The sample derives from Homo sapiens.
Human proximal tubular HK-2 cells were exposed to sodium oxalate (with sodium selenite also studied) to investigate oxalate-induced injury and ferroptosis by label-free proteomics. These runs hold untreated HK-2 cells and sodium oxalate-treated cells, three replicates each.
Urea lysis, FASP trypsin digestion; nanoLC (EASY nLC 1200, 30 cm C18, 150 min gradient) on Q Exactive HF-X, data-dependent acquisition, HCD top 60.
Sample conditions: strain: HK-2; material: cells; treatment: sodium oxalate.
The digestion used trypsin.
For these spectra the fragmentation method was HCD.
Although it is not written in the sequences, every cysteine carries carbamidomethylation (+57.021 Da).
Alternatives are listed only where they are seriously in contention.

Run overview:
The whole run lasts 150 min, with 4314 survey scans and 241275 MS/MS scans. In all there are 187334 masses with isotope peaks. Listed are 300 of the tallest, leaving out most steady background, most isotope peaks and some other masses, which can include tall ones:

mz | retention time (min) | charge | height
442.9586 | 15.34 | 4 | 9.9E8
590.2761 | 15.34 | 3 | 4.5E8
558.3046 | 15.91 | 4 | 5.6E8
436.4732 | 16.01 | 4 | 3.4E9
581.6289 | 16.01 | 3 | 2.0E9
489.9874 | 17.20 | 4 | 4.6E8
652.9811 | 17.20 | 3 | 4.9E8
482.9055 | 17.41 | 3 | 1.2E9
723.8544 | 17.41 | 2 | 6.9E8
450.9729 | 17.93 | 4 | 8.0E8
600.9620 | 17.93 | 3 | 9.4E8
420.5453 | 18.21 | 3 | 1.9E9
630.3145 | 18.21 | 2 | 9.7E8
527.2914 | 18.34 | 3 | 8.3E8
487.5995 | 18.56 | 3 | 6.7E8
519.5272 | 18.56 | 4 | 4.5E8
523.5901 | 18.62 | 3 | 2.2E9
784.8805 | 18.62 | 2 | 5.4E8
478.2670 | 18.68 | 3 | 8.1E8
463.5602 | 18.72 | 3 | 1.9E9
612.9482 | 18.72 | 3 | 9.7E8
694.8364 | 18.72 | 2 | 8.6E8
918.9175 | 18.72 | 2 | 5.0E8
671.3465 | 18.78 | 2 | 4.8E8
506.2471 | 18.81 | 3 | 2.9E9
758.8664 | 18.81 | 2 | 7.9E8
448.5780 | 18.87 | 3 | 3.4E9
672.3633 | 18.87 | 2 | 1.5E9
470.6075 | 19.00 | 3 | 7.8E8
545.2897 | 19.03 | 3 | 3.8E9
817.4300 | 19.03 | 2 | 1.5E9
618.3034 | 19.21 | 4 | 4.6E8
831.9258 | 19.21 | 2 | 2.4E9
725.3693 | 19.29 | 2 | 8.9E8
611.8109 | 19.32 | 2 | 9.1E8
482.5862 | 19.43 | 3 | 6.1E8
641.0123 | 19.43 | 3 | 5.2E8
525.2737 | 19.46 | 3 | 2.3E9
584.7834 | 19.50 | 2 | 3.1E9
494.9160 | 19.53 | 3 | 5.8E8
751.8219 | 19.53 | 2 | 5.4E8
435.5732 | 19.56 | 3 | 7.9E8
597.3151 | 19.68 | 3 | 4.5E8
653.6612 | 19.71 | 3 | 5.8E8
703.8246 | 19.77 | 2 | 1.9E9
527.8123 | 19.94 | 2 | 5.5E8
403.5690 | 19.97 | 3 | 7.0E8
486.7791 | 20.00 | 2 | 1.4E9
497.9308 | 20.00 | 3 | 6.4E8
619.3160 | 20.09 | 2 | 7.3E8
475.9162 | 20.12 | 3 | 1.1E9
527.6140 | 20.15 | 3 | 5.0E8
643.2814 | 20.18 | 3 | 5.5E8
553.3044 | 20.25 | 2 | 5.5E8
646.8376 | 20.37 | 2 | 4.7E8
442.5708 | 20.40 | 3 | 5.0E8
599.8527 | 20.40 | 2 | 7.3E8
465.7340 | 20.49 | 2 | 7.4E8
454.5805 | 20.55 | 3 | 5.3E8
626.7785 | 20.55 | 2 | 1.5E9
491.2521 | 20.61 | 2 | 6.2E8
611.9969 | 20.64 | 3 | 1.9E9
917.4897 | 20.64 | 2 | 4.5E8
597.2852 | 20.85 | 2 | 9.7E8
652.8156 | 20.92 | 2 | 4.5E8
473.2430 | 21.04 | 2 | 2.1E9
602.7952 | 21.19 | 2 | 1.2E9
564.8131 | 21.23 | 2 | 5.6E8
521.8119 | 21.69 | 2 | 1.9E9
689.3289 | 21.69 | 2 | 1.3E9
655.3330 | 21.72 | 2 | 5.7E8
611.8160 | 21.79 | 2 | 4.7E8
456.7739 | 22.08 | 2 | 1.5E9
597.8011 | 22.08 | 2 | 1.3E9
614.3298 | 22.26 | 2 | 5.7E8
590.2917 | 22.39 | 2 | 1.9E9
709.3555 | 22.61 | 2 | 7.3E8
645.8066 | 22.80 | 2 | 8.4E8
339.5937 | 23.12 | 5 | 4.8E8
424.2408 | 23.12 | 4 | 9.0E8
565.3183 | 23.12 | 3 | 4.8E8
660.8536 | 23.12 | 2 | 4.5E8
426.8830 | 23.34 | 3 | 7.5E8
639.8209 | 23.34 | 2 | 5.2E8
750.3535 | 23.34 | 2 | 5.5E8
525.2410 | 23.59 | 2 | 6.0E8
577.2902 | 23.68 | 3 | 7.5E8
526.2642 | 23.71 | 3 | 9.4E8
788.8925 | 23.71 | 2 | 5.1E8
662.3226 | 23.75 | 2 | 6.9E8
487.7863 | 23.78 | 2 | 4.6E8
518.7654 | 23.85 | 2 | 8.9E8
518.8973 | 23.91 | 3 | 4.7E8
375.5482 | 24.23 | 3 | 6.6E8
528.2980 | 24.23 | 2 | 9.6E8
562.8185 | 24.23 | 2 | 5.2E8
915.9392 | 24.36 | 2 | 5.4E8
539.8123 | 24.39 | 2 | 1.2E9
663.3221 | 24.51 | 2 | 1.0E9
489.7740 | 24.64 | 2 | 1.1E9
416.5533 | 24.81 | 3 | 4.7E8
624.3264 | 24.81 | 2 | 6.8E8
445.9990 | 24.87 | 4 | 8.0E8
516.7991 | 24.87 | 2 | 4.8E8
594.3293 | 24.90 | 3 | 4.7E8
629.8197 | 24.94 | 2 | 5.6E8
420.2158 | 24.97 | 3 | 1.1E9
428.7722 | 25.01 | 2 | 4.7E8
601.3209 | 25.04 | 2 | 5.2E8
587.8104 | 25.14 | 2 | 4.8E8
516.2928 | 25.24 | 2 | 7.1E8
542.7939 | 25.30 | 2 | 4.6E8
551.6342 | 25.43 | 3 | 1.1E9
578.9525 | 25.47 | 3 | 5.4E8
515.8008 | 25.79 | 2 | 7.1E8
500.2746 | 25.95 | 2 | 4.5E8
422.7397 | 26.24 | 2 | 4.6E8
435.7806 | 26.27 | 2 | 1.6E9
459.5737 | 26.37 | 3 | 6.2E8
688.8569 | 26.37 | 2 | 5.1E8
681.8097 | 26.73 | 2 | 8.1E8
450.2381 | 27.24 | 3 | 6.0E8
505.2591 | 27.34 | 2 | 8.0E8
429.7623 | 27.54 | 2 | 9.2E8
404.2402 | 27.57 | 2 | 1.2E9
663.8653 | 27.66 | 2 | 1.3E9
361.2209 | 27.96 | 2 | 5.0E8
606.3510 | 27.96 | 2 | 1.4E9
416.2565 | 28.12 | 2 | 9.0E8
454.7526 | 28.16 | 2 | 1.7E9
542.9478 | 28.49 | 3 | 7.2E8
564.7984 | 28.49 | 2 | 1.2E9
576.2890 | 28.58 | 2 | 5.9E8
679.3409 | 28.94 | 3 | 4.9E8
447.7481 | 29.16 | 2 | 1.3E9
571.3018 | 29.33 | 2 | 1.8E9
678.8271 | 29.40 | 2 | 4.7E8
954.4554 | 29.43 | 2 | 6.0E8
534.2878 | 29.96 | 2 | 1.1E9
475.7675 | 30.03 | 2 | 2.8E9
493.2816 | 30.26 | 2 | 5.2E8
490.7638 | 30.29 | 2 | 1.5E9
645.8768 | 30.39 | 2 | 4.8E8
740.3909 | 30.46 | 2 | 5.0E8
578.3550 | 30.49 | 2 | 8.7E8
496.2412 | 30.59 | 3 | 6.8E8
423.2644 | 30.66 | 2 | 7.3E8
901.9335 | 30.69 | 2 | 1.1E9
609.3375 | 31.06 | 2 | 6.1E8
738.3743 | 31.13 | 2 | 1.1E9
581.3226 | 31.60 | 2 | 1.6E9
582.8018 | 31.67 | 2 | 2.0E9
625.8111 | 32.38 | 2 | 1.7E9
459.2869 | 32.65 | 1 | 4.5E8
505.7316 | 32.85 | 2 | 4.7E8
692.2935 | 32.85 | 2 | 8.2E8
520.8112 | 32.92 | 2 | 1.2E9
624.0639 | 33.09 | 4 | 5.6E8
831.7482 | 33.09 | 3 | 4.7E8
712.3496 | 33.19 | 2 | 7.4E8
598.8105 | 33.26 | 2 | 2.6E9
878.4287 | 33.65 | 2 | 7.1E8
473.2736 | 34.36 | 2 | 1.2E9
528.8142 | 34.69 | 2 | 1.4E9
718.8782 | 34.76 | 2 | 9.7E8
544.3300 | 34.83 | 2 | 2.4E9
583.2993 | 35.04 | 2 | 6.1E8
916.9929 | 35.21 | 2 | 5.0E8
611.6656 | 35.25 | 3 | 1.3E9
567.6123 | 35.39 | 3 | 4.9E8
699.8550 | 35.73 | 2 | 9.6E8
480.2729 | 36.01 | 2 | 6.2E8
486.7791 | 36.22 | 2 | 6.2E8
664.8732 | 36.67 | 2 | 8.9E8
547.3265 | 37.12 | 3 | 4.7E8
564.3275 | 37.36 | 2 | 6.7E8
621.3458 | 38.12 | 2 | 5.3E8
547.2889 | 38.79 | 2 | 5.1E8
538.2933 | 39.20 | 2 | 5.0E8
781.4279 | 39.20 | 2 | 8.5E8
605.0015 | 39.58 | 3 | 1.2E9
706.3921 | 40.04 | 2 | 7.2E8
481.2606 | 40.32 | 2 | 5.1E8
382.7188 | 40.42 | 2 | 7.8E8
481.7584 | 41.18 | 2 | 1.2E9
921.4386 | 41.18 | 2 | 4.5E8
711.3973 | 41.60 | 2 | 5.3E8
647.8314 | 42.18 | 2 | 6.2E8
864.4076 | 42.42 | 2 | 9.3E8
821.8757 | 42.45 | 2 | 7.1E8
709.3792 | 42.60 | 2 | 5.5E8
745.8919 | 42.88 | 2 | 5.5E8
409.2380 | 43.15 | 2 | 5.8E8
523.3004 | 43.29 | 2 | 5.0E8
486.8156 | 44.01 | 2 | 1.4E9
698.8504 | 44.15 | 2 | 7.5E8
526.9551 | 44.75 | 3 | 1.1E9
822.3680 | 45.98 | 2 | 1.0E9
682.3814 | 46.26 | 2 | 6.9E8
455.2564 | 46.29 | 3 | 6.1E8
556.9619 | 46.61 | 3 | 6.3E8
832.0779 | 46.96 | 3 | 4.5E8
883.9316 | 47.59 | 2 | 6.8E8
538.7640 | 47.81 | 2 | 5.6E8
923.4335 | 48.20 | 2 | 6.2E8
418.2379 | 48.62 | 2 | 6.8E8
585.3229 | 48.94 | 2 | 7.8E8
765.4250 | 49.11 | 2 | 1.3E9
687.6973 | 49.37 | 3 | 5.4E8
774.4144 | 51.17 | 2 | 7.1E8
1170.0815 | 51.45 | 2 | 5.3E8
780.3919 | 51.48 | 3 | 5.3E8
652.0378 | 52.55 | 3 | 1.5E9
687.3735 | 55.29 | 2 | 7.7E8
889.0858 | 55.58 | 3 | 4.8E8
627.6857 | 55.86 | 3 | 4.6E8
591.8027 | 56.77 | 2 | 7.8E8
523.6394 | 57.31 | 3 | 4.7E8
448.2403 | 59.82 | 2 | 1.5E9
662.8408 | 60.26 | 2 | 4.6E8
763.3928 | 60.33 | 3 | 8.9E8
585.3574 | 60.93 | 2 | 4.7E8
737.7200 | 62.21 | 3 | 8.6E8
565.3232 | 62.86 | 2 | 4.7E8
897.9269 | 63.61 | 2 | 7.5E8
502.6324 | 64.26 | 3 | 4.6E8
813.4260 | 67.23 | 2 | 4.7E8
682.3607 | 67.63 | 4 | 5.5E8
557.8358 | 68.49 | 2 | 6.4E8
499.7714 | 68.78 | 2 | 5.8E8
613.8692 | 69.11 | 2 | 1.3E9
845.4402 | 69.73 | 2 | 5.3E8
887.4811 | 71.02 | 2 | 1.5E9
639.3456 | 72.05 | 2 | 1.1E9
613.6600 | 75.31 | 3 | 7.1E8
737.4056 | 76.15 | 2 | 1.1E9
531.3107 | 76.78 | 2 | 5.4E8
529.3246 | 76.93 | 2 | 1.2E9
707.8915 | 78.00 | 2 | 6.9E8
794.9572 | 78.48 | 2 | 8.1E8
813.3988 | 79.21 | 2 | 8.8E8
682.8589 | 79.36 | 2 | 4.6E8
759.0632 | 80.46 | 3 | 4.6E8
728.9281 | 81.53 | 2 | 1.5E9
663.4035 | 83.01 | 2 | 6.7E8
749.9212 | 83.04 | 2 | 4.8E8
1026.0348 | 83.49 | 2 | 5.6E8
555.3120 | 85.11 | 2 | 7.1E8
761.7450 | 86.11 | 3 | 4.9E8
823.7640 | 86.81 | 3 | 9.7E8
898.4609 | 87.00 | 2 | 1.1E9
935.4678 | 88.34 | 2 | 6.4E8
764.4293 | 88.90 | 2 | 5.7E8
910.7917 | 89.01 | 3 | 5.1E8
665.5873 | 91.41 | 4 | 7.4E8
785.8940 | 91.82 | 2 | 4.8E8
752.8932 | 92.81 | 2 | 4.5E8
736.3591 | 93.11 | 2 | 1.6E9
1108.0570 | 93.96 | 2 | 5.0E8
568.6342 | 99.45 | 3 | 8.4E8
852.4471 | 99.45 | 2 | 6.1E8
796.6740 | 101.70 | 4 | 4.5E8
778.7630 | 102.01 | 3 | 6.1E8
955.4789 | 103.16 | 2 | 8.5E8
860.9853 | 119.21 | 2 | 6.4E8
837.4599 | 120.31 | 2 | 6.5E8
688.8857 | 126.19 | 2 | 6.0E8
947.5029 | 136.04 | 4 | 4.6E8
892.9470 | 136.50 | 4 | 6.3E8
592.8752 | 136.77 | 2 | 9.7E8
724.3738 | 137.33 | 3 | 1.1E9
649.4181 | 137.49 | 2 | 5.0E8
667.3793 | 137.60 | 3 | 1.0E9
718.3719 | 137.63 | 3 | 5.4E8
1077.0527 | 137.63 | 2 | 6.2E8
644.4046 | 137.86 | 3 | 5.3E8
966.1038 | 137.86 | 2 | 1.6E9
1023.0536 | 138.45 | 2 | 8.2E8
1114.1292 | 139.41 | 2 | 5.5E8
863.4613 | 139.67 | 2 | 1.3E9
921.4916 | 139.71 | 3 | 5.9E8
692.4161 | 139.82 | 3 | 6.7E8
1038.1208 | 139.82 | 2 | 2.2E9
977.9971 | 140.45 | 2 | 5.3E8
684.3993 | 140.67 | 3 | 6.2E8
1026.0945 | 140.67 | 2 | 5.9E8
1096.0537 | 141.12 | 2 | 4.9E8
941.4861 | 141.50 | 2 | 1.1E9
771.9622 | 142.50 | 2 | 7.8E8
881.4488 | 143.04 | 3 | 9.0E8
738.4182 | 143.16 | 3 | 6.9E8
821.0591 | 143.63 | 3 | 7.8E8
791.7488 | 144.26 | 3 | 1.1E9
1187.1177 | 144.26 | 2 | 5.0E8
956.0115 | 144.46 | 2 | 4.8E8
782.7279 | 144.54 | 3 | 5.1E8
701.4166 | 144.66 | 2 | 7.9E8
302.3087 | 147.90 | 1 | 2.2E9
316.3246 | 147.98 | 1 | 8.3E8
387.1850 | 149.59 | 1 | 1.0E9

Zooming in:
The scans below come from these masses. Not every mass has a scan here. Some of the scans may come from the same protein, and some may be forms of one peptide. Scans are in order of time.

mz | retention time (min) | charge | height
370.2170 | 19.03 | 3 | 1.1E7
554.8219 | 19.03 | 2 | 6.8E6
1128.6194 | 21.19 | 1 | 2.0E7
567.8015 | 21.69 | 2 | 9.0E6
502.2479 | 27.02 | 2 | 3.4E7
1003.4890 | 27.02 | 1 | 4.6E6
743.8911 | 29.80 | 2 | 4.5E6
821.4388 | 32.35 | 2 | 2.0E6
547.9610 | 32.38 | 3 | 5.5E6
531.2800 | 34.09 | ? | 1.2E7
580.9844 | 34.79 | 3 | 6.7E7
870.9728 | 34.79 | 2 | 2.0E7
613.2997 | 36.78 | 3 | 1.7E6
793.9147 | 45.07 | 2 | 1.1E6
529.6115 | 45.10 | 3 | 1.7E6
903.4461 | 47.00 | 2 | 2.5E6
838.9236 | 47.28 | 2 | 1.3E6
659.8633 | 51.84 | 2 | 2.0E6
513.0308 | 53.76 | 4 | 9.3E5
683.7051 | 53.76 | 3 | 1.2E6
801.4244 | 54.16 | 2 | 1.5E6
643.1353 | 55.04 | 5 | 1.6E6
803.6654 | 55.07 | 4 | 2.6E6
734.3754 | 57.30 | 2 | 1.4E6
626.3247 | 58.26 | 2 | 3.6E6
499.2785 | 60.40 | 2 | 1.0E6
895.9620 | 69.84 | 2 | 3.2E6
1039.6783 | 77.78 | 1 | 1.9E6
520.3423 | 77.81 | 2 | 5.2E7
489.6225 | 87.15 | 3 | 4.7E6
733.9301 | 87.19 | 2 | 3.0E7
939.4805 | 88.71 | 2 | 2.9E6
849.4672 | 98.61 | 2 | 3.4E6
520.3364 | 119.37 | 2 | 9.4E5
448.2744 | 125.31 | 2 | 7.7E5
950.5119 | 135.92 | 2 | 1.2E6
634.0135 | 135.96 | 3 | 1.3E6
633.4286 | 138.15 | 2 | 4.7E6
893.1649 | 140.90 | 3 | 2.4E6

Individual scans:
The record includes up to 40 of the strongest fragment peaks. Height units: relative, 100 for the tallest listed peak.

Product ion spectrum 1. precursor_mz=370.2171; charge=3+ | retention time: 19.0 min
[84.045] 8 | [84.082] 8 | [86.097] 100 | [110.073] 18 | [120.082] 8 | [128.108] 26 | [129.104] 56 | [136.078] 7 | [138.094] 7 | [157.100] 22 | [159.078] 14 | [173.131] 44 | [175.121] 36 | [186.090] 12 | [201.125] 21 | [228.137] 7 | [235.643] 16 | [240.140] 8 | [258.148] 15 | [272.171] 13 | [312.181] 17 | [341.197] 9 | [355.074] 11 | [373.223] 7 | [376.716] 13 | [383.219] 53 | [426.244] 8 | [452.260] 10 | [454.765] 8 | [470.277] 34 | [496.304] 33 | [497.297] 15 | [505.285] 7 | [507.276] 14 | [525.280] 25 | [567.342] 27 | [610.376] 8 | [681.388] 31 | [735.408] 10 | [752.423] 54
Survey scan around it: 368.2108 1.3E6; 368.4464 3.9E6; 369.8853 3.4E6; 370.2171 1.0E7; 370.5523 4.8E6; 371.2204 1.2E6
Peptide candidates:
1) VTGVANALAHR | secure
Peaks accounted for: [(86.097, "immonium L/I"), (129.104, "internal GV-28"), (752.423, "y7"), (383.219, "y3"), (173.131, "a2"), (175.121, "y1"), (496.304, "y4"), (681.388, "y6"), (567.342, "y5"), (157.100, "internal GV"), (201.125, "b2"), (110.073, "immonium H"), (312.181, "y2"), (258.148, "b3"), (159.078, "internal TG"), (376.716, "y7^2"), (186.090, "internal AN"), (341.197, "y6^2"), (240.140, "y4-17^2"), (454.765, "y9^2"), (505.285, "y10^2"), (228.137, "internal GVA")]

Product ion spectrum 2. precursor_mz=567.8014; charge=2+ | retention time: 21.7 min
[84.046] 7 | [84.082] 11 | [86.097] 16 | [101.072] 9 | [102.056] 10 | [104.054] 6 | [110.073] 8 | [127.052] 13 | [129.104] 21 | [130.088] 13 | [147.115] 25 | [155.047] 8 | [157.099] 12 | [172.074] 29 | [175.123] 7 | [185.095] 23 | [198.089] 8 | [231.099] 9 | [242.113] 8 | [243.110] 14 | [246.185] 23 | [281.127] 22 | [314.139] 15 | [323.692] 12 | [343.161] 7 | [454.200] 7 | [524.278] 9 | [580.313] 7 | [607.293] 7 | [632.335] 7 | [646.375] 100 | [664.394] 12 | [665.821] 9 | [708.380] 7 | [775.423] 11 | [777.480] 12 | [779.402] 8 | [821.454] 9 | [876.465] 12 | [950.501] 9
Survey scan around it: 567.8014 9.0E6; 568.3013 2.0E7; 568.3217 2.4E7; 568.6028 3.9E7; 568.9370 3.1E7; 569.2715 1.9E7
Peptide candidates:
1) SPELQASFQK | secure
Peaks accounted for: [(147.115, "y1"), (185.095, "b2"), (129.104, "y1-18"), (86.097, "immonium L/I"), (314.139, "b3"), (130.088, "y1-17"), (157.099, "a2"), (84.082, "immonium K-17"), (102.056, "immonium E"), (821.454, "y7"), (524.278, "y9^2"), (950.501, "y8"), (101.072, "immonium Q"), (84.046, "immonium E-18"), (580.313, "y5"), (708.380, "y6")]

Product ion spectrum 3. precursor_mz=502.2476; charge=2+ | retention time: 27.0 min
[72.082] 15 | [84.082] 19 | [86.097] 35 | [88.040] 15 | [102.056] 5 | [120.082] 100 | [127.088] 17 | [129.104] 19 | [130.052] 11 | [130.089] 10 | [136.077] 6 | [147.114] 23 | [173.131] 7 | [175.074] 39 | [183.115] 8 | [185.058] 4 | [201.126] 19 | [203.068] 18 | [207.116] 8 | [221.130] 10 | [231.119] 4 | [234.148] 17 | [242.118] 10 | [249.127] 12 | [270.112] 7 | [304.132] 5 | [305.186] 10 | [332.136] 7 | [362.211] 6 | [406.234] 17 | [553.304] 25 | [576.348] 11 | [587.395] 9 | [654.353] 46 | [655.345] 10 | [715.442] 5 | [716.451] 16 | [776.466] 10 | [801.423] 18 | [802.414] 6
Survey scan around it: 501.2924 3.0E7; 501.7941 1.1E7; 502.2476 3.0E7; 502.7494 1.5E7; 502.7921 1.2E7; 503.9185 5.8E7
Peptide candidates:
1) DSFTFTASK | secure
Peaks accounted for: [(120.082, "immonium F"), (654.353, "y6"), (175.074, "a2"), (553.304, "y5"), (147.114, "y1"), (84.082, "immonium K-17"), (129.104, "y1-18"), (203.068, "b2"), (801.423, "y7"), (234.148, "y2"), (406.234, "y4"), (88.040, "a1"), (249.127, "internal FT"), (305.186, "y3"), (221.130, "internal FT-28"), (130.089, "y1-17"), (185.058, "b2-18")]

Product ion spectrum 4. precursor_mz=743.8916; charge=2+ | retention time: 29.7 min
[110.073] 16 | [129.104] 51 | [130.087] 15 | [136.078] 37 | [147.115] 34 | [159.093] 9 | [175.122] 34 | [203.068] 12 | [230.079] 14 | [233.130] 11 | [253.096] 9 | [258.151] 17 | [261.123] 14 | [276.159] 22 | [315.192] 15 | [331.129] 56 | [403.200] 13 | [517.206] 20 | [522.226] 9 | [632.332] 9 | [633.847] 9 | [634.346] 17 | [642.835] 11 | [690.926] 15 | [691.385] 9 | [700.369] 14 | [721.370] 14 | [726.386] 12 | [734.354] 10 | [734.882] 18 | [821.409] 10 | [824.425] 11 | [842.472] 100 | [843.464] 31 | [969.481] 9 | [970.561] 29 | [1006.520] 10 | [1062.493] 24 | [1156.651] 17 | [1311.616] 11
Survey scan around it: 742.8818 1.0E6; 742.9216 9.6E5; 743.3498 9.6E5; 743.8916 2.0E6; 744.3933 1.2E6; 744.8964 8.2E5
Peptide candidates:
1) SDQWKPLNLEEK | secure
Peaks accounted for: [(842.472, "y7"), (331.129, "b3"), (129.104, "y1-18"), (147.115, "y1"), (970.561, "y8"), (276.159, "y2"), (517.206, "b4"), (734.882, "precursor-18^2"), (634.346, "y10-17^2"), (258.151, "y2-18"), (1156.651, "y9"), (130.087, "y1-17"), (700.369, "y11^2"), (203.068, "b2"), (969.481, "b8"), (159.093, "immonium W"), (632.332, "y5"), (633.847, "y10-18^2")]

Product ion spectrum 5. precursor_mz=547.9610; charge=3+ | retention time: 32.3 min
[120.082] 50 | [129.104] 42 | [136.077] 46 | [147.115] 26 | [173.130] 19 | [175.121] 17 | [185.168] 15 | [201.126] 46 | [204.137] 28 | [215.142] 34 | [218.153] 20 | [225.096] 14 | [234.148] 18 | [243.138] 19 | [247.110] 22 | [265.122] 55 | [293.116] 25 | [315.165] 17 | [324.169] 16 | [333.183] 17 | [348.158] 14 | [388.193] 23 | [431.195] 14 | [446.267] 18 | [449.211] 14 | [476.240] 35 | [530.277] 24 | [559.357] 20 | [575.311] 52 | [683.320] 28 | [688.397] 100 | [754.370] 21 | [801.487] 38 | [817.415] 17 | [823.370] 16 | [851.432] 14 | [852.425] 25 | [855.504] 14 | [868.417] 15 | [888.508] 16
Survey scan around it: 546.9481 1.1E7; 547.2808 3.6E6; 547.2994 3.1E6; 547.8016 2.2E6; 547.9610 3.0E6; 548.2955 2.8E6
Peptide candidates:
1) SHVSTGGGASLELLEGK | secure
Peaks accounted for: [(688.397, "y6"), (129.104, "y1-18"), (801.487, "y7"), (204.137, "y2"), (683.320, "b8"), (147.115, "y1"), (754.370, "b9"), (559.357, "y5"), (446.267, "y4"), (333.183, "y3"), (315.165, "y3-18"), (823.370, "b10-18"), (324.169, "b3"), (888.508, "y8"), (225.096, "b2")]

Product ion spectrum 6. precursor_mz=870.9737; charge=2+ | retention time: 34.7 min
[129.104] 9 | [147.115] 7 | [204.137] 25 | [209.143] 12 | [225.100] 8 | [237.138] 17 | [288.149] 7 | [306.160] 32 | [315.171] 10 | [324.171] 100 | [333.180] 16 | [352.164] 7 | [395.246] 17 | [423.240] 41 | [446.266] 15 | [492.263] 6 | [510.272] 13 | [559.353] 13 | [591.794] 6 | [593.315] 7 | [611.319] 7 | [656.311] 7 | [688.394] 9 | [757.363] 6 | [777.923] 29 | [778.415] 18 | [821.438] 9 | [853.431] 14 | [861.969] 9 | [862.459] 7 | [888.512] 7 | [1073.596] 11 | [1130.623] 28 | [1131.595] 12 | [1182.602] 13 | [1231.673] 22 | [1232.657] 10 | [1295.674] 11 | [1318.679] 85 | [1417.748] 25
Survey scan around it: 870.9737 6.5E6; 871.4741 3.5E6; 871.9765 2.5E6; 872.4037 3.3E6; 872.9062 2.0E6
Relative to scan 5, this peptide measures about 99.07 Da heavier. Recurring here: scan 5's y1, y2, y3, y4, y5, y6 and y8. Shifted by that mass: that scan's b2 to 324.171 (b3 here), b3 to 423.240 (b4 here), b9 to 853.431 (b10 here).
Peptide candidates:
1) VSHVSTGGGASLELLEGK | secure
Peaks accounted for: [(324.171, "b3"), (1318.679, "y14"), (423.240, "b4"), (306.160, "b3-18"), (777.923, "y16^2"), (1130.623, "y12"), (1417.748, "y15"), (204.137, "y2"), (1231.673, "y13"), (237.138, "internal HV"), (395.246, "a4"), (333.180, "y3"), (446.266, "y4"), (853.431, "b10"), (559.353, "y5"), (1182.602, "b13"), (510.272, "b5"), (209.143, "internal HV-28"), (1295.674, "b14"), (1073.596, "y11"), (315.171, "y3-18"), (821.438, "y17^2"), (861.969, "precursor-18^2"), (688.394, "y6"), (129.104, "y1-18"), (225.100, "internal SH"), (888.512, "y8"), (862.459, "precursor-17^2"), (593.315, "b6-18"), (611.319, "b6"), (147.115, "y1"), (591.794, "b13^2"), (492.263, "b5-18")]

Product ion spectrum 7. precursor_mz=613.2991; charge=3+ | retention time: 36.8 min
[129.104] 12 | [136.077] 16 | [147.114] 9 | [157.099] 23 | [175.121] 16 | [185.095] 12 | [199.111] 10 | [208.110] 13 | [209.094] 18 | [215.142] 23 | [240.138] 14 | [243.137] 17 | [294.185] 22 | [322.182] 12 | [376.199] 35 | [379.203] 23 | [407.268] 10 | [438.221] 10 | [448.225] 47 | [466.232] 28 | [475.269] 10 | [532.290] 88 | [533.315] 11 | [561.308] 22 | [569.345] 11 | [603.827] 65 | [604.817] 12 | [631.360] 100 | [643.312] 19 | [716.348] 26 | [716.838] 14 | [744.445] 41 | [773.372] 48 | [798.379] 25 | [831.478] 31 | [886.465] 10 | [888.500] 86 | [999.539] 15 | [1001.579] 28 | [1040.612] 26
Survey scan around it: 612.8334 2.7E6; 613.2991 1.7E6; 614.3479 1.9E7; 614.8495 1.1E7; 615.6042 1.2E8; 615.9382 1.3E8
Peptide candidates:
1) LEYFSCDHQELLQR | probable
Peaks accounted for: [(798.379, "y12^2"), (215.142, "a2"), (643.312, "y10^2"), (243.137, "b2"), (136.077, "immonium Y"), (175.121, "y1"), (716.838, "y11^2")]

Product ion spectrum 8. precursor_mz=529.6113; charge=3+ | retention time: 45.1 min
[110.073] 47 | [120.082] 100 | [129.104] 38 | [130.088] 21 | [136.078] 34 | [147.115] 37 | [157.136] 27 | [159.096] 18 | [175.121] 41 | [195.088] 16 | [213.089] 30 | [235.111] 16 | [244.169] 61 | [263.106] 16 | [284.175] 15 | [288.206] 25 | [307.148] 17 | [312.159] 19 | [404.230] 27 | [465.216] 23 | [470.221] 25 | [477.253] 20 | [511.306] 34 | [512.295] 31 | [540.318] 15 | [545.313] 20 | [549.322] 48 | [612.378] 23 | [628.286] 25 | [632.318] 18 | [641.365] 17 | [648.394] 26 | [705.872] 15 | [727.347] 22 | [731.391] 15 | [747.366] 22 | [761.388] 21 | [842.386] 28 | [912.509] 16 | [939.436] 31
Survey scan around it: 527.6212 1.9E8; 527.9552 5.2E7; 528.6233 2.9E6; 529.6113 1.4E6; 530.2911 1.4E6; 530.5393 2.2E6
Peptide candidates:
1) GHIGIAVPDVYSACK | secure
Peaks accounted for: [(549.322, "b6"), (110.073, "immonium H"), (129.104, "y1-18"), (147.115, "y1"), (136.078, "immonium Y"), (939.436, "y8"), (842.386, "y7"), (648.394, "b7"), (628.286, "y5"), (470.221, "y8^2"), (465.216, "y4"), (727.347, "y6"), (130.088, "y1-17"), (312.159, "internal VPD"), (307.148, "y2"), (195.088, "b2")]

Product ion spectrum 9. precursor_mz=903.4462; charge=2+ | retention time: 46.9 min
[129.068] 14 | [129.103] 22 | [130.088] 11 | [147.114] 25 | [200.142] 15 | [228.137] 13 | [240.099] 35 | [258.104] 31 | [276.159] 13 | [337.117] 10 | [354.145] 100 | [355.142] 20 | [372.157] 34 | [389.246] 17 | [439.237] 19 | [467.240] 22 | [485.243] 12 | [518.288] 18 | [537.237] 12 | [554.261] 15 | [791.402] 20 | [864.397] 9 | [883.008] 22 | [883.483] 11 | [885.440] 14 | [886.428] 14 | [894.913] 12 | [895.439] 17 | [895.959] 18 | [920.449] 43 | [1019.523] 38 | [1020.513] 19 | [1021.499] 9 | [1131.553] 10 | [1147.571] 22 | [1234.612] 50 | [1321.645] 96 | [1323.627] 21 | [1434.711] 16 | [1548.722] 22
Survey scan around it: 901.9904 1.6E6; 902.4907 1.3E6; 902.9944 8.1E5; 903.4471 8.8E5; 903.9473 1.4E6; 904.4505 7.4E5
Peptide candidates:
1) EQNLSSQVECLELEK | secure
Peaks accounted for: [(354.145, "b3-18"), (1321.645, "y11"), (1234.612, "y10"), (920.449, "y7"), (1019.523, "y8"), (240.099, "b2-18"), (372.157, "b3"), (258.104, "b2"), (147.114, "y1"), (1147.571, "y9"), (129.103, "y1-18"), (791.402, "y6"), (518.288, "y4"), (389.246, "y3"), (1434.711, "y12"), (554.261, "b5-18"), (200.142, "internal NL-28"), (886.428, "b8"), (228.137, "internal NL"), (276.159, "y2"), (894.913, "precursor-17^2"), (485.243, "b4"), (130.088, "y1-17")]

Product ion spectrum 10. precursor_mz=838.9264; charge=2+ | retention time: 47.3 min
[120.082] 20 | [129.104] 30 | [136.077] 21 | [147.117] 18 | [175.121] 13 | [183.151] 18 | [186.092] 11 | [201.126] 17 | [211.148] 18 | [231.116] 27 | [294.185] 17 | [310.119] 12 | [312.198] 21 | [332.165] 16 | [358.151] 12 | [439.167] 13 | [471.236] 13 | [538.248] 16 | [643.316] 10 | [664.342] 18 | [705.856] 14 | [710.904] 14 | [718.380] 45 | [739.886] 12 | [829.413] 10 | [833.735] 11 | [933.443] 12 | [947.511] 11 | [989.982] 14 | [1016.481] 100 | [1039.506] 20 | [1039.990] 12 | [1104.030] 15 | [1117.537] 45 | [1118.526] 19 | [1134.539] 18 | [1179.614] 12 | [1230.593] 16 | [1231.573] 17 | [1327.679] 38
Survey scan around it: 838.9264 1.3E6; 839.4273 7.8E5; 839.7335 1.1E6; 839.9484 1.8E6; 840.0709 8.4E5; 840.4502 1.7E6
Peptide candidates:
1) FTTPLTPSQYYSGSK | probable
Peaks accounted for: [(1016.481, "y9"), (1117.537, "y10"), (1327.679, "y12"), (129.104, "y1-18"), (231.116, "b2-18"), (136.077, "immonium Y"), (312.198, "internal TPL"), (120.082, "immonium F"), (664.342, "y12^2"), (147.117, "y1"), (294.185, "internal TPL-18"), (332.165, "b3-18"), (705.856, "y13-18^2")]

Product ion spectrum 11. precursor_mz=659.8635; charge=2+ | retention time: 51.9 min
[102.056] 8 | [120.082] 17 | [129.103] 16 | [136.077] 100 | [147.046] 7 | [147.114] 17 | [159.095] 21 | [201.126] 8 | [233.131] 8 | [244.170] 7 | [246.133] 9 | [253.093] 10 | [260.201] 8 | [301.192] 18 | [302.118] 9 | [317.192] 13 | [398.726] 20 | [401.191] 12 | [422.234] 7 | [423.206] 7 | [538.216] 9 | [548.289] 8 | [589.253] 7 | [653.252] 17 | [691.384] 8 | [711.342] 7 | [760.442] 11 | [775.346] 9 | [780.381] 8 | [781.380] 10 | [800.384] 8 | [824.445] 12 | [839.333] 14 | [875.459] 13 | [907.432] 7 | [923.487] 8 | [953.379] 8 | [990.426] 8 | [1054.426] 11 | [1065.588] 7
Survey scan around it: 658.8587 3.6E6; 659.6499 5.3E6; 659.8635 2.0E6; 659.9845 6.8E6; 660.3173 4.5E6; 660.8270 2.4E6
Peptide candidates:
1) EAINSLGGSVFPK | uncertain
Peaks accounted for: [(147.114, "y1"), (120.082, "immonium F"), (129.103, "y1-18"), (691.384, "y7"), (102.056, "a1"), (244.170, "y2")]

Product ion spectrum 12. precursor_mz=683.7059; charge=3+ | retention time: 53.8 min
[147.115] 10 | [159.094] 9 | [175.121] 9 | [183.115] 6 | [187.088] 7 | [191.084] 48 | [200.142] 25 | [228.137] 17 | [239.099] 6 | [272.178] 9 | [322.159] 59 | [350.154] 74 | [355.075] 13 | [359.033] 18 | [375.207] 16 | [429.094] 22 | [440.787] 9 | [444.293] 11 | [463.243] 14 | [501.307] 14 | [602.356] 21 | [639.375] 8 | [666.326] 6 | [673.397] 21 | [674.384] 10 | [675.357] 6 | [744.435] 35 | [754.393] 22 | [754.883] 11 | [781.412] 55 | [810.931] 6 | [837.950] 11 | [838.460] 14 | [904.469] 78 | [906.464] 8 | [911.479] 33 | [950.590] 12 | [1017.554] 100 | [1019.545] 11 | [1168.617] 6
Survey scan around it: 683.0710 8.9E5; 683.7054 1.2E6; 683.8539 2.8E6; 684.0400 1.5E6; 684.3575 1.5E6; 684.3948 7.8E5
Peptide candidates:
1) NIFLPATRPPCVEELHR | probable
Peaks accounted for: [(781.412, "y13^2"), (911.479, "y15^2"), (200.142, "a2"), (228.137, "b2"), (375.207, "b3"), (837.950, "y14^2"), (175.121, "y1"), (675.357, "b12-17^2"), (666.326, "y5-17")]

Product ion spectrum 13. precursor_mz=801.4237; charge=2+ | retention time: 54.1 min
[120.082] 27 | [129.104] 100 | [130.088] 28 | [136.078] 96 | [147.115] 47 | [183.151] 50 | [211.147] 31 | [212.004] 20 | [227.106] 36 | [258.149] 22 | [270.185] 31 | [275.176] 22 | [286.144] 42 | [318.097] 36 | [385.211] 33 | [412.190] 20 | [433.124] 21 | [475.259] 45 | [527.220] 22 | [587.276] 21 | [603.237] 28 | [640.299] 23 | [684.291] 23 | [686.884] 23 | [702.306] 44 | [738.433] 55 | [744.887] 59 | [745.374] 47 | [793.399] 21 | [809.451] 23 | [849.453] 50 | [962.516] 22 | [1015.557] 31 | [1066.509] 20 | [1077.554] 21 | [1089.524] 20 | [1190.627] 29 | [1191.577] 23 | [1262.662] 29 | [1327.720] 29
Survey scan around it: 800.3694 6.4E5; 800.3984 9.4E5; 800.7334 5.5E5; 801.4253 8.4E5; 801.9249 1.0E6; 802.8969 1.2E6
Peptide candidates:
1) LPEGQDIGAFVAEQK | secure
Peaks accounted for: [(129.104, "y1-18"), (744.887, "y14^2"), (183.151, "a2"), (849.453, "y8"), (147.115, "y1"), (475.259, "y4"), (286.144, "internal DIG"), (211.147, "b2"), (1262.662, "y12"), (130.088, "y1-17"), (120.082, "immonium F"), (640.299, "b6"), (962.516, "y9"), (275.176, "y2"), (258.149, "y2-17"), (1077.554, "y10"), (412.190, "internal PEGQ")]

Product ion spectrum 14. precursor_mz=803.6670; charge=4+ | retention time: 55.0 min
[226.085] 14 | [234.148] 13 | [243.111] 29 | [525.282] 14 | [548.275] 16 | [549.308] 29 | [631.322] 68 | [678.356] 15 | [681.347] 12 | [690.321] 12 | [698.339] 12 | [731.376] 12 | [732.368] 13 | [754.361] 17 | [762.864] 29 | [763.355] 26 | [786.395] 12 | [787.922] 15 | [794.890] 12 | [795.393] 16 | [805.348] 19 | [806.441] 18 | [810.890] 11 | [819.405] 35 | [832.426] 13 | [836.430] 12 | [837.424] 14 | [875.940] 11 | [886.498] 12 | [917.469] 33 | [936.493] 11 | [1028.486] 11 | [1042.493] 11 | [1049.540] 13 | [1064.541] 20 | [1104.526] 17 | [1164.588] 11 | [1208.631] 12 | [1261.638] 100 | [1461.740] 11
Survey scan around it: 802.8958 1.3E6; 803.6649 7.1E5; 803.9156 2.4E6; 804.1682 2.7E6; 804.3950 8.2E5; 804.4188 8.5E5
Peptide candidates:
1) NQKPKPENQDESELLTVPDGWKEPAFSK | secure
Peaks accounted for: [(1261.638, "y11"), (631.322, "y11^2"), (819.405, "b14^2"), (917.469, "b16-18^2"), (762.864, "b13^2"), (243.111, "b2"), (549.308, "y5"), (1064.541, "b9"), (806.441, "y7"), (787.922, "y14^2"), (678.356, "y6"), (525.282, "y9^2"), (226.085, "b2-17"), (234.148, "y2"), (1049.540, "y9"), (698.339, "b12^2"), (731.376, "y13^2"), (936.493, "b8"), (875.940, "b15^2"), (1164.588, "y10"), (810.890, "b14-17^2"), (1461.740, "y13")]

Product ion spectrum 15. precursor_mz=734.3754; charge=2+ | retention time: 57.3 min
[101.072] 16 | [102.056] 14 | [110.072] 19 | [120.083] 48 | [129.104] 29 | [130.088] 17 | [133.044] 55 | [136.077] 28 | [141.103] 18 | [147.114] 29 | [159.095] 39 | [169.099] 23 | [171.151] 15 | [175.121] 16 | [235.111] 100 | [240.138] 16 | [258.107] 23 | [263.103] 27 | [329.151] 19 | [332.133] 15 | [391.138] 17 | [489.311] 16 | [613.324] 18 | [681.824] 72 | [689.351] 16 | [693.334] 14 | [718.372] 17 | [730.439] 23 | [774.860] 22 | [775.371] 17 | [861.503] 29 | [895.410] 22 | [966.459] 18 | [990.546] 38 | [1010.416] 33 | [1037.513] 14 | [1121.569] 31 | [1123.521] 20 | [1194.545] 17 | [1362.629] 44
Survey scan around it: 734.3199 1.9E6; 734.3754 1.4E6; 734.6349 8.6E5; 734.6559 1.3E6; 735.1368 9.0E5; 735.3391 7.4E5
Peptide candidates:
1) SSTAMEMLQTQLK | secure
Peaks accounted for: [(990.546, "y8"), (1121.569, "y9"), (147.114, "y1"), (861.503, "y7"), (129.104, "y1-18"), (730.439, "y6"), (258.107, "b3-18"), (329.151, "b4-18"), (130.088, "y1-17"), (489.311, "y4"), (101.072, "immonium Q"), (332.133, "internal AME"), (102.056, "immonium E")]

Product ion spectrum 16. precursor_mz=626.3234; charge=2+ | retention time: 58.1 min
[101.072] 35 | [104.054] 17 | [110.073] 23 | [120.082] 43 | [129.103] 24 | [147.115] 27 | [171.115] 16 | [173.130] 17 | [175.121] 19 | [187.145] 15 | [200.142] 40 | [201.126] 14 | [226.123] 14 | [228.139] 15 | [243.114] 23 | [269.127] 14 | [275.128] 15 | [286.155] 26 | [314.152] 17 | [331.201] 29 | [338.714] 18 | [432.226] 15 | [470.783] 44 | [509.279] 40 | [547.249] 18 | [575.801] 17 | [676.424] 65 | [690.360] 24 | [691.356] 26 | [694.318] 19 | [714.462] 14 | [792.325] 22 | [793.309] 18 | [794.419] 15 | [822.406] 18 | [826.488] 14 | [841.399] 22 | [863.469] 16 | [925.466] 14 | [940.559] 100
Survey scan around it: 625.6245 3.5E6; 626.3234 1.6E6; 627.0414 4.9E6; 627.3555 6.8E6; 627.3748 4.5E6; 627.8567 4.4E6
Peptide candidates:
1) TPQMFQQLMK | favoured
Peaks accounted for: [(120.082, "immonium F"), (101.072, "immonium Q"), (147.115, "y1"), (129.103, "y1-18"), (575.801, "y9^2"), (104.054, "immonium M"), (171.115, "a2"), (794.419, "y6"), (925.466, "y7")]

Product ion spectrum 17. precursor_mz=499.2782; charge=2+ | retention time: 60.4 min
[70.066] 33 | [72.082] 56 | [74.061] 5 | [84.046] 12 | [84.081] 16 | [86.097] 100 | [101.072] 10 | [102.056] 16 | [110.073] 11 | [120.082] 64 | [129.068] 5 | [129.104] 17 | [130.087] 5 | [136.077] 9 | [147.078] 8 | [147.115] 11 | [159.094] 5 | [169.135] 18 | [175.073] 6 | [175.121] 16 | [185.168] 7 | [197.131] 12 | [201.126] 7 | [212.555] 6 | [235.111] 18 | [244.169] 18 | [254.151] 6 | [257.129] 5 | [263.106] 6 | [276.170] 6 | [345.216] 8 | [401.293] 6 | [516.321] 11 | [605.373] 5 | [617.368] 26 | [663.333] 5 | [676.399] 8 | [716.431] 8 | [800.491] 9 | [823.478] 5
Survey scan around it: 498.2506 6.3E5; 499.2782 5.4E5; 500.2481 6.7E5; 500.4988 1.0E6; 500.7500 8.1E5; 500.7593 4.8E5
Peptide candidates:
1) SSFATLFPK | probable
Peaks accounted for: [(86.097, "immonium L/I"), (120.082, "immonium F"), (70.066, "immonium P"), (244.169, "y2"), (235.111, "internal SF"), (129.104, "y1-18"), (84.081, "immonium K-17"), (147.115, "y1"), (147.078, "a2"), (175.073, "b2"), (605.373, "y5"), (74.061, "immonium T"), (823.478, "y7"), (130.087, "y1-17")]

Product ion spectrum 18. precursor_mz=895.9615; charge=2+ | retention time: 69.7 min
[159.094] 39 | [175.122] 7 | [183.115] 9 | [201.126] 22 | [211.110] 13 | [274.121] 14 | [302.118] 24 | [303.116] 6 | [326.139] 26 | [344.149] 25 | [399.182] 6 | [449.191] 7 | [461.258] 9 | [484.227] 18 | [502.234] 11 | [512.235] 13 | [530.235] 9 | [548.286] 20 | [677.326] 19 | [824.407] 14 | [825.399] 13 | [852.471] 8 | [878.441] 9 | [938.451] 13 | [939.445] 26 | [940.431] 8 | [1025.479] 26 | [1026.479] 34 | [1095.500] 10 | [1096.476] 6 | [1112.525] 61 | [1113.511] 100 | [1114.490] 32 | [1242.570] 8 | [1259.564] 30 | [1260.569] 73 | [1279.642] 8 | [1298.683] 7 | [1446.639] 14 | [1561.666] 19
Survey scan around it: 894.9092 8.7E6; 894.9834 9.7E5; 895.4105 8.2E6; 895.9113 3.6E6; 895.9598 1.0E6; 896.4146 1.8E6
Peptide candidates:
1) GFGHIGIAVPDVYSACK | uncertain
Peaks accounted for: [(1279.642, "y12"), (852.471, "b9"), (399.182, "b4")]

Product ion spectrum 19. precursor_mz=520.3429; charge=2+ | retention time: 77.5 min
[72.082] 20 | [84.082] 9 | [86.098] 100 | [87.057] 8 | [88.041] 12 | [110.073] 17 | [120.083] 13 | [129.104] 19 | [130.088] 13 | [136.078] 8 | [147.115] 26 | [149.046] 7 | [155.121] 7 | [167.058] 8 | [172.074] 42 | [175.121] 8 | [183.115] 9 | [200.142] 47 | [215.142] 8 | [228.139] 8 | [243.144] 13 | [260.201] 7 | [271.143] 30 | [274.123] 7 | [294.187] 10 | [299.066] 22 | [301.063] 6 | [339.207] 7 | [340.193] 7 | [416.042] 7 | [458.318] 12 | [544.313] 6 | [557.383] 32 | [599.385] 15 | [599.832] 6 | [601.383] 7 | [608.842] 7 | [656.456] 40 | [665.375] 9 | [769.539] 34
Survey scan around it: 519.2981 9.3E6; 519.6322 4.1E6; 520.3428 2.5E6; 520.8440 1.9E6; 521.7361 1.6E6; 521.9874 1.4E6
Peptide candidates:
1) GNVLVVVLAR | secure
Peaks accounted for: [(86.098, "immonium L/I"), (172.074, "b2"), (656.456, "y6"), (769.539, "y7"), (557.383, "y5"), (271.143, "b3"), (72.082, "immonium V"), (458.318, "y4"), (175.121, "y1"), (87.057, "immonium N")]

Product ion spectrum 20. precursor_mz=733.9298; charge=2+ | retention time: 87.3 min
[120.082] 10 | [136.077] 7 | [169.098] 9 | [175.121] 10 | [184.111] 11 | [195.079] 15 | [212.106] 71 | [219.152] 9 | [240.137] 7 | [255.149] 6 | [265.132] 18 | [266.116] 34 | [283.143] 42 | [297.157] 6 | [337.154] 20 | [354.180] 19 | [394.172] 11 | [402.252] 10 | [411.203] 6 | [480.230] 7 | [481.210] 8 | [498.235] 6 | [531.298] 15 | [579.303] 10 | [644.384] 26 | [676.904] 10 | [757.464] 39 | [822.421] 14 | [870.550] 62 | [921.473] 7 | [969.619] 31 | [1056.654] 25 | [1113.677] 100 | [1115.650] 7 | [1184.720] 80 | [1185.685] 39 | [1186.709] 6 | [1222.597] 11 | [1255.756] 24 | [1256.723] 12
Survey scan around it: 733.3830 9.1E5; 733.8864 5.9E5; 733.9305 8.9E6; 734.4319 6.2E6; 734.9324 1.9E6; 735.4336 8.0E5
Peptide candidates:
1) NPAAGSVILLENLR | secure
Peaks accounted for: [(1113.677, "y10"), (1184.720, "y11"), (212.106, "b2"), (870.550, "y7"), (283.143, "b3"), (757.464, "y6"), (266.116, "b3-17"), (969.619, "y8"), (644.384, "y5"), (1056.654, "y9"), (1255.756, "y12"), (337.154, "b4-17"), (354.180, "b4"), (265.132, "b3-18"), (195.079, "b2-17"), (531.298, "y4"), (184.111, "a2"), (394.172, "b5-17"), (579.303, "b7-18"), (402.252, "y3"), (175.121, "y1"), (676.904, "y13^2"), (169.098, "internal PA"), (481.210, "b6-17"), (240.137, "internal PAA"), (480.230, "b6-18"), (297.157, "internal PAAG"), (411.203, "b5"), (255.149, "a3"), (498.235, "b6")]

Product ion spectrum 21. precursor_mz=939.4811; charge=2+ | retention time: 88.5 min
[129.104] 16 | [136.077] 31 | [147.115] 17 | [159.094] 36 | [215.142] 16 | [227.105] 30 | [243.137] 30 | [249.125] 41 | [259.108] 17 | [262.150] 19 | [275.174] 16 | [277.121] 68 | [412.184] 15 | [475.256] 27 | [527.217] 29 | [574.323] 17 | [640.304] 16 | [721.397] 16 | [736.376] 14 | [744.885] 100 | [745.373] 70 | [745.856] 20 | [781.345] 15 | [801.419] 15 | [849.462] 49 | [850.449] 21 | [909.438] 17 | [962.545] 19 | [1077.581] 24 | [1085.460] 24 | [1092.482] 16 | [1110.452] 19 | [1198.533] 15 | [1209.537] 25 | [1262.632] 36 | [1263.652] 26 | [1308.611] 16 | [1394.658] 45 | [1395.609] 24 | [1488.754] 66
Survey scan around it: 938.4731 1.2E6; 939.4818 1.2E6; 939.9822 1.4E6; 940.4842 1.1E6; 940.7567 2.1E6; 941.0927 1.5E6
Relative to scan 13, the neutral mass is about 276.11 Da heavier. Shared peaks include that scan's y1, y2, y4, y8 and y14^2.
Peptide candidates:
1) EFLPEGQDIGAFVAEQK | secure
Peaks accounted for: [(744.885, "y14^2"), (277.121, "b2"), (1488.754, "y14"), (849.462, "y8"), (249.125, "a2"), (1262.632, "y12"), (227.105, "internal PE"), (527.217, "internal PEGQD"), (475.256, "y4"), (1077.581, "y10"), (962.545, "y9"), (574.323, "y5"), (259.108, "b2-18"), (147.115, "y1"), (129.104, "y1-18"), (721.397, "y6"), (640.304, "internal PEGQDI"), (275.174, "y2"), (801.419, "y15^2"), (736.376, "y14-17^2")]

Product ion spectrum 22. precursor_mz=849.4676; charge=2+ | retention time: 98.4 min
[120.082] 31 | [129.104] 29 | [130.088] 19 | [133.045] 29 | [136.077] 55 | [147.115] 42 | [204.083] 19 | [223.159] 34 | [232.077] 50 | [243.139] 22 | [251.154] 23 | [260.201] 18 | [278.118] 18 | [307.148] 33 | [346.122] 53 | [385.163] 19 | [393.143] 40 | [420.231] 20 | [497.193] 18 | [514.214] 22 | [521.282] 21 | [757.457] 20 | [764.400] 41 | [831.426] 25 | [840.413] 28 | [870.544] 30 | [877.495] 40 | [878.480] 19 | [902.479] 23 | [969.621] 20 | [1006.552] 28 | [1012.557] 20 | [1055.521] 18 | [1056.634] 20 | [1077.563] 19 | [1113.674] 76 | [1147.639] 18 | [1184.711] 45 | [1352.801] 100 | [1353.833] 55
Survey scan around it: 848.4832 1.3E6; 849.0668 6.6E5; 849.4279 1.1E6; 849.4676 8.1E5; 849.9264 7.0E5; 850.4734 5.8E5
Against scan 20, this peptide measures about 231.08 Da heavier. Shared peaks include that scan's y6, y7, y8, y10 and y11. Moved by the same mass: that scan's b3 to 514.214 (b5 here).
Peptide candidates:
1) CANPAAGSVILLENLR | secure
Peaks accounted for: [(1352.801, "y13"), (1113.674, "y10"), (346.122, "b3"), (232.077, "b2"), (1184.711, "y11"), (870.544, "y7"), (133.045, "a1"), (514.214, "b5"), (969.621, "y8"), (757.457, "y6"), (204.083, "a2"), (497.193, "b5-17")]

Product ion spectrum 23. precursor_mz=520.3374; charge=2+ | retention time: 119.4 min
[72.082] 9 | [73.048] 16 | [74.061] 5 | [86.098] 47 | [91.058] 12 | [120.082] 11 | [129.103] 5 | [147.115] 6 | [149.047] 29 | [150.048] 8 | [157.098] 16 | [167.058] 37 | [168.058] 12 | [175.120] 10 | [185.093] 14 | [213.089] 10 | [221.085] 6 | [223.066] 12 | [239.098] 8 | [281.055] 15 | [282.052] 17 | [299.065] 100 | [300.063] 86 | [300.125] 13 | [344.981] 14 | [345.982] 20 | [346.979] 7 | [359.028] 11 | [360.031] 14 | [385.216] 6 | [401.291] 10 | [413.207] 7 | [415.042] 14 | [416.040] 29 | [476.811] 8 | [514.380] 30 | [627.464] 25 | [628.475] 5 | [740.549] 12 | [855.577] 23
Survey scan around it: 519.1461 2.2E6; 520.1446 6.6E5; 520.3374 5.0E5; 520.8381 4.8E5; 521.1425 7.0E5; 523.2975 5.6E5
Peptide candidates:
1) SPDLLLLLR | secure
Peaks accounted for: [(86.098, "immonium L/I"), (514.380, "y4"), (627.464, "y5"), (855.577, "y7"), (157.098, "a2"), (185.093, "b2"), (300.125, "b3"), (740.549, "y6"), (401.291, "y3"), (175.120, "y1"), (476.811, "y8^2"), (413.207, "b4")]

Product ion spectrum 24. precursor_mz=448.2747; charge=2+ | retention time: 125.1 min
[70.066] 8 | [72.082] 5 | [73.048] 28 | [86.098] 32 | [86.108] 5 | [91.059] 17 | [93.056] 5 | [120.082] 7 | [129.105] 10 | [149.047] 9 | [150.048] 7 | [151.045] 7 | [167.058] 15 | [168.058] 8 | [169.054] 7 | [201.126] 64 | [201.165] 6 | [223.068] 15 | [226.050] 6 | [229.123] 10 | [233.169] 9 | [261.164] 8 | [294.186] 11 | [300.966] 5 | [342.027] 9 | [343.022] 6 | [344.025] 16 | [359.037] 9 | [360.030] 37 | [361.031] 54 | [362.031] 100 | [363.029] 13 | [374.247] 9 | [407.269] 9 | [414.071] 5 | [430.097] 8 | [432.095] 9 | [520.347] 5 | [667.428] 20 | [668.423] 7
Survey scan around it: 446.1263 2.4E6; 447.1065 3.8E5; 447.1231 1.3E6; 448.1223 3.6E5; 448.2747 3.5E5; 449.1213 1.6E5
Peptide candidates:
1) DIFLLFK | uncertain
2) DLIFLFK | outside chance
More than one sequence is compatible with the scan.
Peaks accounted for, assuming the first: [(201.126, "a2"), (86.098, "immonium L/I"), (667.428, "y5"), (294.186, "y2"), (229.123, "b2"), (129.105, "y1-18"), (407.269, "y3"), (374.247, "internal IFL"), (120.082, "immonium F"), (520.347, "y4")]

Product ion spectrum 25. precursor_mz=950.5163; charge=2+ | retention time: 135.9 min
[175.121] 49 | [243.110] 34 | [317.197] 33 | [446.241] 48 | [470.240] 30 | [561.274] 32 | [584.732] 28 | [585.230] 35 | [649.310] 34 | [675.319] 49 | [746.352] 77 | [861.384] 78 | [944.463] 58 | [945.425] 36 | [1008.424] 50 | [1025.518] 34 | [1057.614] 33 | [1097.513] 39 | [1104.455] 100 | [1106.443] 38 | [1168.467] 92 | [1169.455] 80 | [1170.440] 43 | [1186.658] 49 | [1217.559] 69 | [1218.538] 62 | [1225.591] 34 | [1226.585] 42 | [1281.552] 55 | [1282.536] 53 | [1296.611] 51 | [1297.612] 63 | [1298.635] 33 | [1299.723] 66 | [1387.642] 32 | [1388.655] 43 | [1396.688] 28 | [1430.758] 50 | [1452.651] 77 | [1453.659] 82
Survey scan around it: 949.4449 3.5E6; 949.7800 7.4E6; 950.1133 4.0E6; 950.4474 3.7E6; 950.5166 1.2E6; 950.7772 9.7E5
Peptide candidates:
1) NQNLMLELETVQQALR | probable
Peaks accounted for: [(1299.723, "y11"), (1430.758, "y12"), (175.121, "y1"), (1186.658, "y10"), (243.110, "b2"), (1057.614, "y9"), (470.240, "b4"), (1396.688, "b12-17")]

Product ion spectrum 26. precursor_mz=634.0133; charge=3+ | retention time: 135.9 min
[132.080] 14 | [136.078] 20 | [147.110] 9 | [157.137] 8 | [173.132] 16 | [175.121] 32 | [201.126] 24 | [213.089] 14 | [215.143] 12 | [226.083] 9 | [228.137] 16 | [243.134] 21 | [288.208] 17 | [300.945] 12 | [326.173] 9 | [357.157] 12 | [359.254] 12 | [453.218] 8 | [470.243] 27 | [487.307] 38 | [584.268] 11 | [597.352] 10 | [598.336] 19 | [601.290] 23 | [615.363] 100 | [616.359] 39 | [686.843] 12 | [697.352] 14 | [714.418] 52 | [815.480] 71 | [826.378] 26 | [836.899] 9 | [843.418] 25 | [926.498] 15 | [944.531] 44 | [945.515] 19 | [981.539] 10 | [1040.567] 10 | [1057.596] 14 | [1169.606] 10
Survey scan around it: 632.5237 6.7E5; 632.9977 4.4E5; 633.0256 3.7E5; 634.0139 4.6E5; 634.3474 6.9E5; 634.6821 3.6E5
Same neutral mass as scan 25, in a different charge state and at about the same time. Recurring here: scan 25's b4, y1 and y9.
Peptide candidates:
1) NQNLMLELETVQQALR | secure
Peaks accounted for: [(615.363, "y5"), (815.480, "y7"), (944.531, "y8"), (487.307, "y4"), (175.121, "y1"), (470.243, "b4"), (826.378, "b7-17"), (843.418, "b7"), (201.126, "internal TV"), (601.290, "b5"), (598.336, "y5-17"), (288.208, "y2"), (228.137, "internal NL"), (173.132, "internal TV-28"), (926.498, "y8-18"), (697.352, "b6-17"), (1057.596, "y9"), (357.157, "b3"), (584.268, "b5-17"), (1040.567, "y9-17"), (226.083, "b2-17"), (453.218, "b4-17")]

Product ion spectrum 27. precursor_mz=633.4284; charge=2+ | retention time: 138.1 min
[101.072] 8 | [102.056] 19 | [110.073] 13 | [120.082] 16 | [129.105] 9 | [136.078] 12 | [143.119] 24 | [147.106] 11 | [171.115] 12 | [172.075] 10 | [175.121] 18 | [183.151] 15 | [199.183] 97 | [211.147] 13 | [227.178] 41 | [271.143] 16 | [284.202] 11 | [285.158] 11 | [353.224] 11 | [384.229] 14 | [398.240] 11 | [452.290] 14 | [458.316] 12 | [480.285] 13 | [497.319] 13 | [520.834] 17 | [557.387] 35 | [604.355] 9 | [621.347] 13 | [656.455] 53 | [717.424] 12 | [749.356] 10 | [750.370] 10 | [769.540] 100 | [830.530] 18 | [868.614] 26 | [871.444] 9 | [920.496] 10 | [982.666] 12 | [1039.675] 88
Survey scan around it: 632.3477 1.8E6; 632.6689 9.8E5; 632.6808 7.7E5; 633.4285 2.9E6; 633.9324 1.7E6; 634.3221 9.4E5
Against scan 19, this peptide measures about 226.17 Da heavier. The peaks in common include scan 19's y1, y4, y5, y6 and y7. Shifted by that mass: that scan's b2 to 398.240 (b4 here), b3 to 497.319 (b5 here).
Peptide candidates:
1) LLGNVLVVVLAR | secure
Peaks accounted for: [(769.540, "y7"), (199.183, "a2"), (1039.675, "y10"), (656.455, "y6"), (227.178, "b2"), (557.387, "y5"), (868.614, "y8"), (143.119, "internal LG-28"), (175.121, "y1"), (271.143, "internal GNV"), (384.229, "internal LGNV"), (480.285, "b5-17"), (497.319, "b5"), (458.316, "y4"), (171.115, "internal LG"), (982.666, "y9"), (285.158, "internal LGN"), (284.202, "b3"), (398.240, "b4"), (172.075, "internal GN")]

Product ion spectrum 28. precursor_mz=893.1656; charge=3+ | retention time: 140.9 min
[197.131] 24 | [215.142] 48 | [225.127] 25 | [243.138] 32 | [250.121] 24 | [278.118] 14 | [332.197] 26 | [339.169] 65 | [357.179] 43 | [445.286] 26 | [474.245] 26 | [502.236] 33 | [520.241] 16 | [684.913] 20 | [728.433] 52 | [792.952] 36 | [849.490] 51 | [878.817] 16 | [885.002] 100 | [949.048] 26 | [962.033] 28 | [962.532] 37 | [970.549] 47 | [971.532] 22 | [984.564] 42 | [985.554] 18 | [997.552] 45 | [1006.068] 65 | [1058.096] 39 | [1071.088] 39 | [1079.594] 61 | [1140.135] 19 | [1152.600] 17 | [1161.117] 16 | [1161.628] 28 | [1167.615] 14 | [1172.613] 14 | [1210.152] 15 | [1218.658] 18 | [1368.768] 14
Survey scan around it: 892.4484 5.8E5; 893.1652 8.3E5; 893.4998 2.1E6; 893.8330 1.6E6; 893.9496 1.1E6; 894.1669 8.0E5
Peptide candidates:
1) ELNYFAK(+43.01)ALESPERPFLAILGGAK | probable
Peaks accounted for: [(885.002, "y17^2"), (339.169, "b3-18"), (1006.068, "y19^2"), (1079.594, "y20^2"), (728.433, "y14^2"), (849.490, "y16^2"), (215.142, "a2"), (970.549, "y18^2"), (997.552, "y19-17^2"), (357.179, "b3"), (1071.088, "y20-17^2"), (962.532, "y18-17^2+i"), (792.952, "y15^2"), (502.236, "b4-18"), (243.138, "b2"), (1161.628, "y21^2+i"), (962.033, "y18-17^2"), (332.197, "y4"), (445.286, "y5"), (225.127, "b2-18"), (250.121, "internal NY-28"), (684.913, "y13^2"), (1152.600, "y21-17^2"), (1161.117, "y21^2"), (520.241, "b4"), (278.118, "internal NY")]

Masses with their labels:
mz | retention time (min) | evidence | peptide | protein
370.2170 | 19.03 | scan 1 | VTGVANALAHR | Hemoglobin fetal subunit beta (P02081) of Bos taurus (or a close relative), a contaminant
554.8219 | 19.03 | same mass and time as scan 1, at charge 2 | VTGVANALAHR | Hemoglobin fetal subunit beta (P02081) of Bos taurus (or a close relative), a contaminant
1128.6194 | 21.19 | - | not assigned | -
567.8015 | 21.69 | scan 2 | SPELQASFQK | Hemoglobin fetal subunit beta (P02081) of Bos taurus (or a close relative), a contaminant
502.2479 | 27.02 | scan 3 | DSFTFTASK | TMED7 (or a close relative)
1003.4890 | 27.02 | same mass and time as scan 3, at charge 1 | DSFTFTASK | TMED7 (or a close relative)
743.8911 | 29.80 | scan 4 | SDQWKPLNLEEK | EIF4G1
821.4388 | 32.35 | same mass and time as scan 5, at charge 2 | SHVSTGGGASLELLEGK | PGK1 (or a close relative)
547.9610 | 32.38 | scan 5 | SHVSTGGGASLELLEGK | PGK1 (or a close relative)
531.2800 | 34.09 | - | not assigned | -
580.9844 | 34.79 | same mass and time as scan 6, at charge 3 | VSHVSTGGGASLELLEGK | PGK1 (or a close relative)
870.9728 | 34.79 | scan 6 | VSHVSTGGGASLELLEGK | PGK1 (or a close relative)
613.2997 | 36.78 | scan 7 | LEYFSCDHQELLQR | CENPF
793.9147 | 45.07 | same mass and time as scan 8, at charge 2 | GHIGIAVPDVYSACK | GLO1
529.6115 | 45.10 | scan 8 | GHIGIAVPDVYSACK | GLO1
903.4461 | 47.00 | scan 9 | EQNLSSQVECLELEK | CENPF
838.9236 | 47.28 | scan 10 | FTTPLTPSQYYSGSK | CENPF
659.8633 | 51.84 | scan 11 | EAINSLGGSVFPK (uncertain) | CDC123, if the peptide is right
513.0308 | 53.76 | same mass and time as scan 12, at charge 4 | NIFLPATRPPCVEELHR | NHS
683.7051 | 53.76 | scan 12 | NIFLPATRPPCVEELHR | NHS
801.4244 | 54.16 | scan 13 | LPEGQDIGAFVAEQK | EIF4G1
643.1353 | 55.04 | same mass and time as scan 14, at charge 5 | NQKPKPENQDESELLTVPDGWKEPAFSK | KRR1
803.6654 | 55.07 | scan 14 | NQKPKPENQDESELLTVPDGWKEPAFSK | KRR1
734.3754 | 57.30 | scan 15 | SSTAMEMLQTQLK | CENPF
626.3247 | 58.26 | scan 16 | TPQMFQQLMK (uncertain) | EIF4G1, if the peptide is right
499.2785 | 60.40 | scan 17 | SSFATLFPK | KRR1
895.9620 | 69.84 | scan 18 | GFGHIGIAVPDVYSACK (uncertain) | GLO1, if the peptide is right
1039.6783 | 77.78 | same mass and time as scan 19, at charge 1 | GNVLVVVLAR | Hemoglobin fetal subunit beta (P02081) of Bos taurus (or a close relative), a contaminant
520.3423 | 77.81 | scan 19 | GNVLVVVLAR | Hemoglobin fetal subunit beta (P02081) of Bos taurus (or a close relative), a contaminant
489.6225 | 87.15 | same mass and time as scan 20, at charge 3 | NPAAGSVILLENLR | PGK1
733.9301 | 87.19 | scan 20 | NPAAGSVILLENLR | PGK1
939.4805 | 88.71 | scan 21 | EFLPEGQDIGAFVAEQK | EIF4G1
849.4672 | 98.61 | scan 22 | CANPAAGSVILLENLR | PGK1
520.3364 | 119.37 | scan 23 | SPDLLLLLR | NELFB
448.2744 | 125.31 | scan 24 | DIFLLFK (only a guess) | CDC123, if the peptide is right
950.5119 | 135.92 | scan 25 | NQNLMLELETVQQALR | CENPF
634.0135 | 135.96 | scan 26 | NQNLMLELETVQQALR | CENPF
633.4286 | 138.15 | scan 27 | LLGNVLVVVLAR | Hemoglobin fetal subunit beta (P02081) of Bos taurus (or a close relative), a contaminant
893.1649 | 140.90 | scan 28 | ELNYFAK(+43.01)ALESPERPFLAILGGAK | PGK1

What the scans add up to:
- Scans 1, 2, 19 and 27: 4 peptides of Hemoglobin fetal subunit beta (P02081, Bos taurus), a common contaminant. These scans cover residues 104-115, 122-131 and 133-143 of its 145 residues.
- Scans 4, 13 and 21: 3 peptides of Eukaryotic translation initiation factor 4 gamma 1 (EIF4G1, Q04637). These scans cover residues 598-609 and 1405-1421 of its 1599 residues. Scan 16 may belong here too.
- Scans 5, 6, 20, 22 and 28: 5 peptides of Phosphoglycerate kinase 1 (PGK1, P00558). These scans cover residues 108-123, 193-216 and 389-406 of its 417 residues. 2 of the peptides could also come from a close relative.
- Scans 7, 9, 10, 15, 25 and 26: 5 peptides of Centromere protein F (CENPF, P49454). These scans cover residues 149-163, 1096-1111, 1846-1859, 2436-2448 and 2468-2482 of its 3114 residues.
- Scans 14 and 17: 2 peptides of KRR1 small subunit processome component homolog (KRR1, Q13601). These scans cover residues 20-47 and 58-66 of its 381 residues.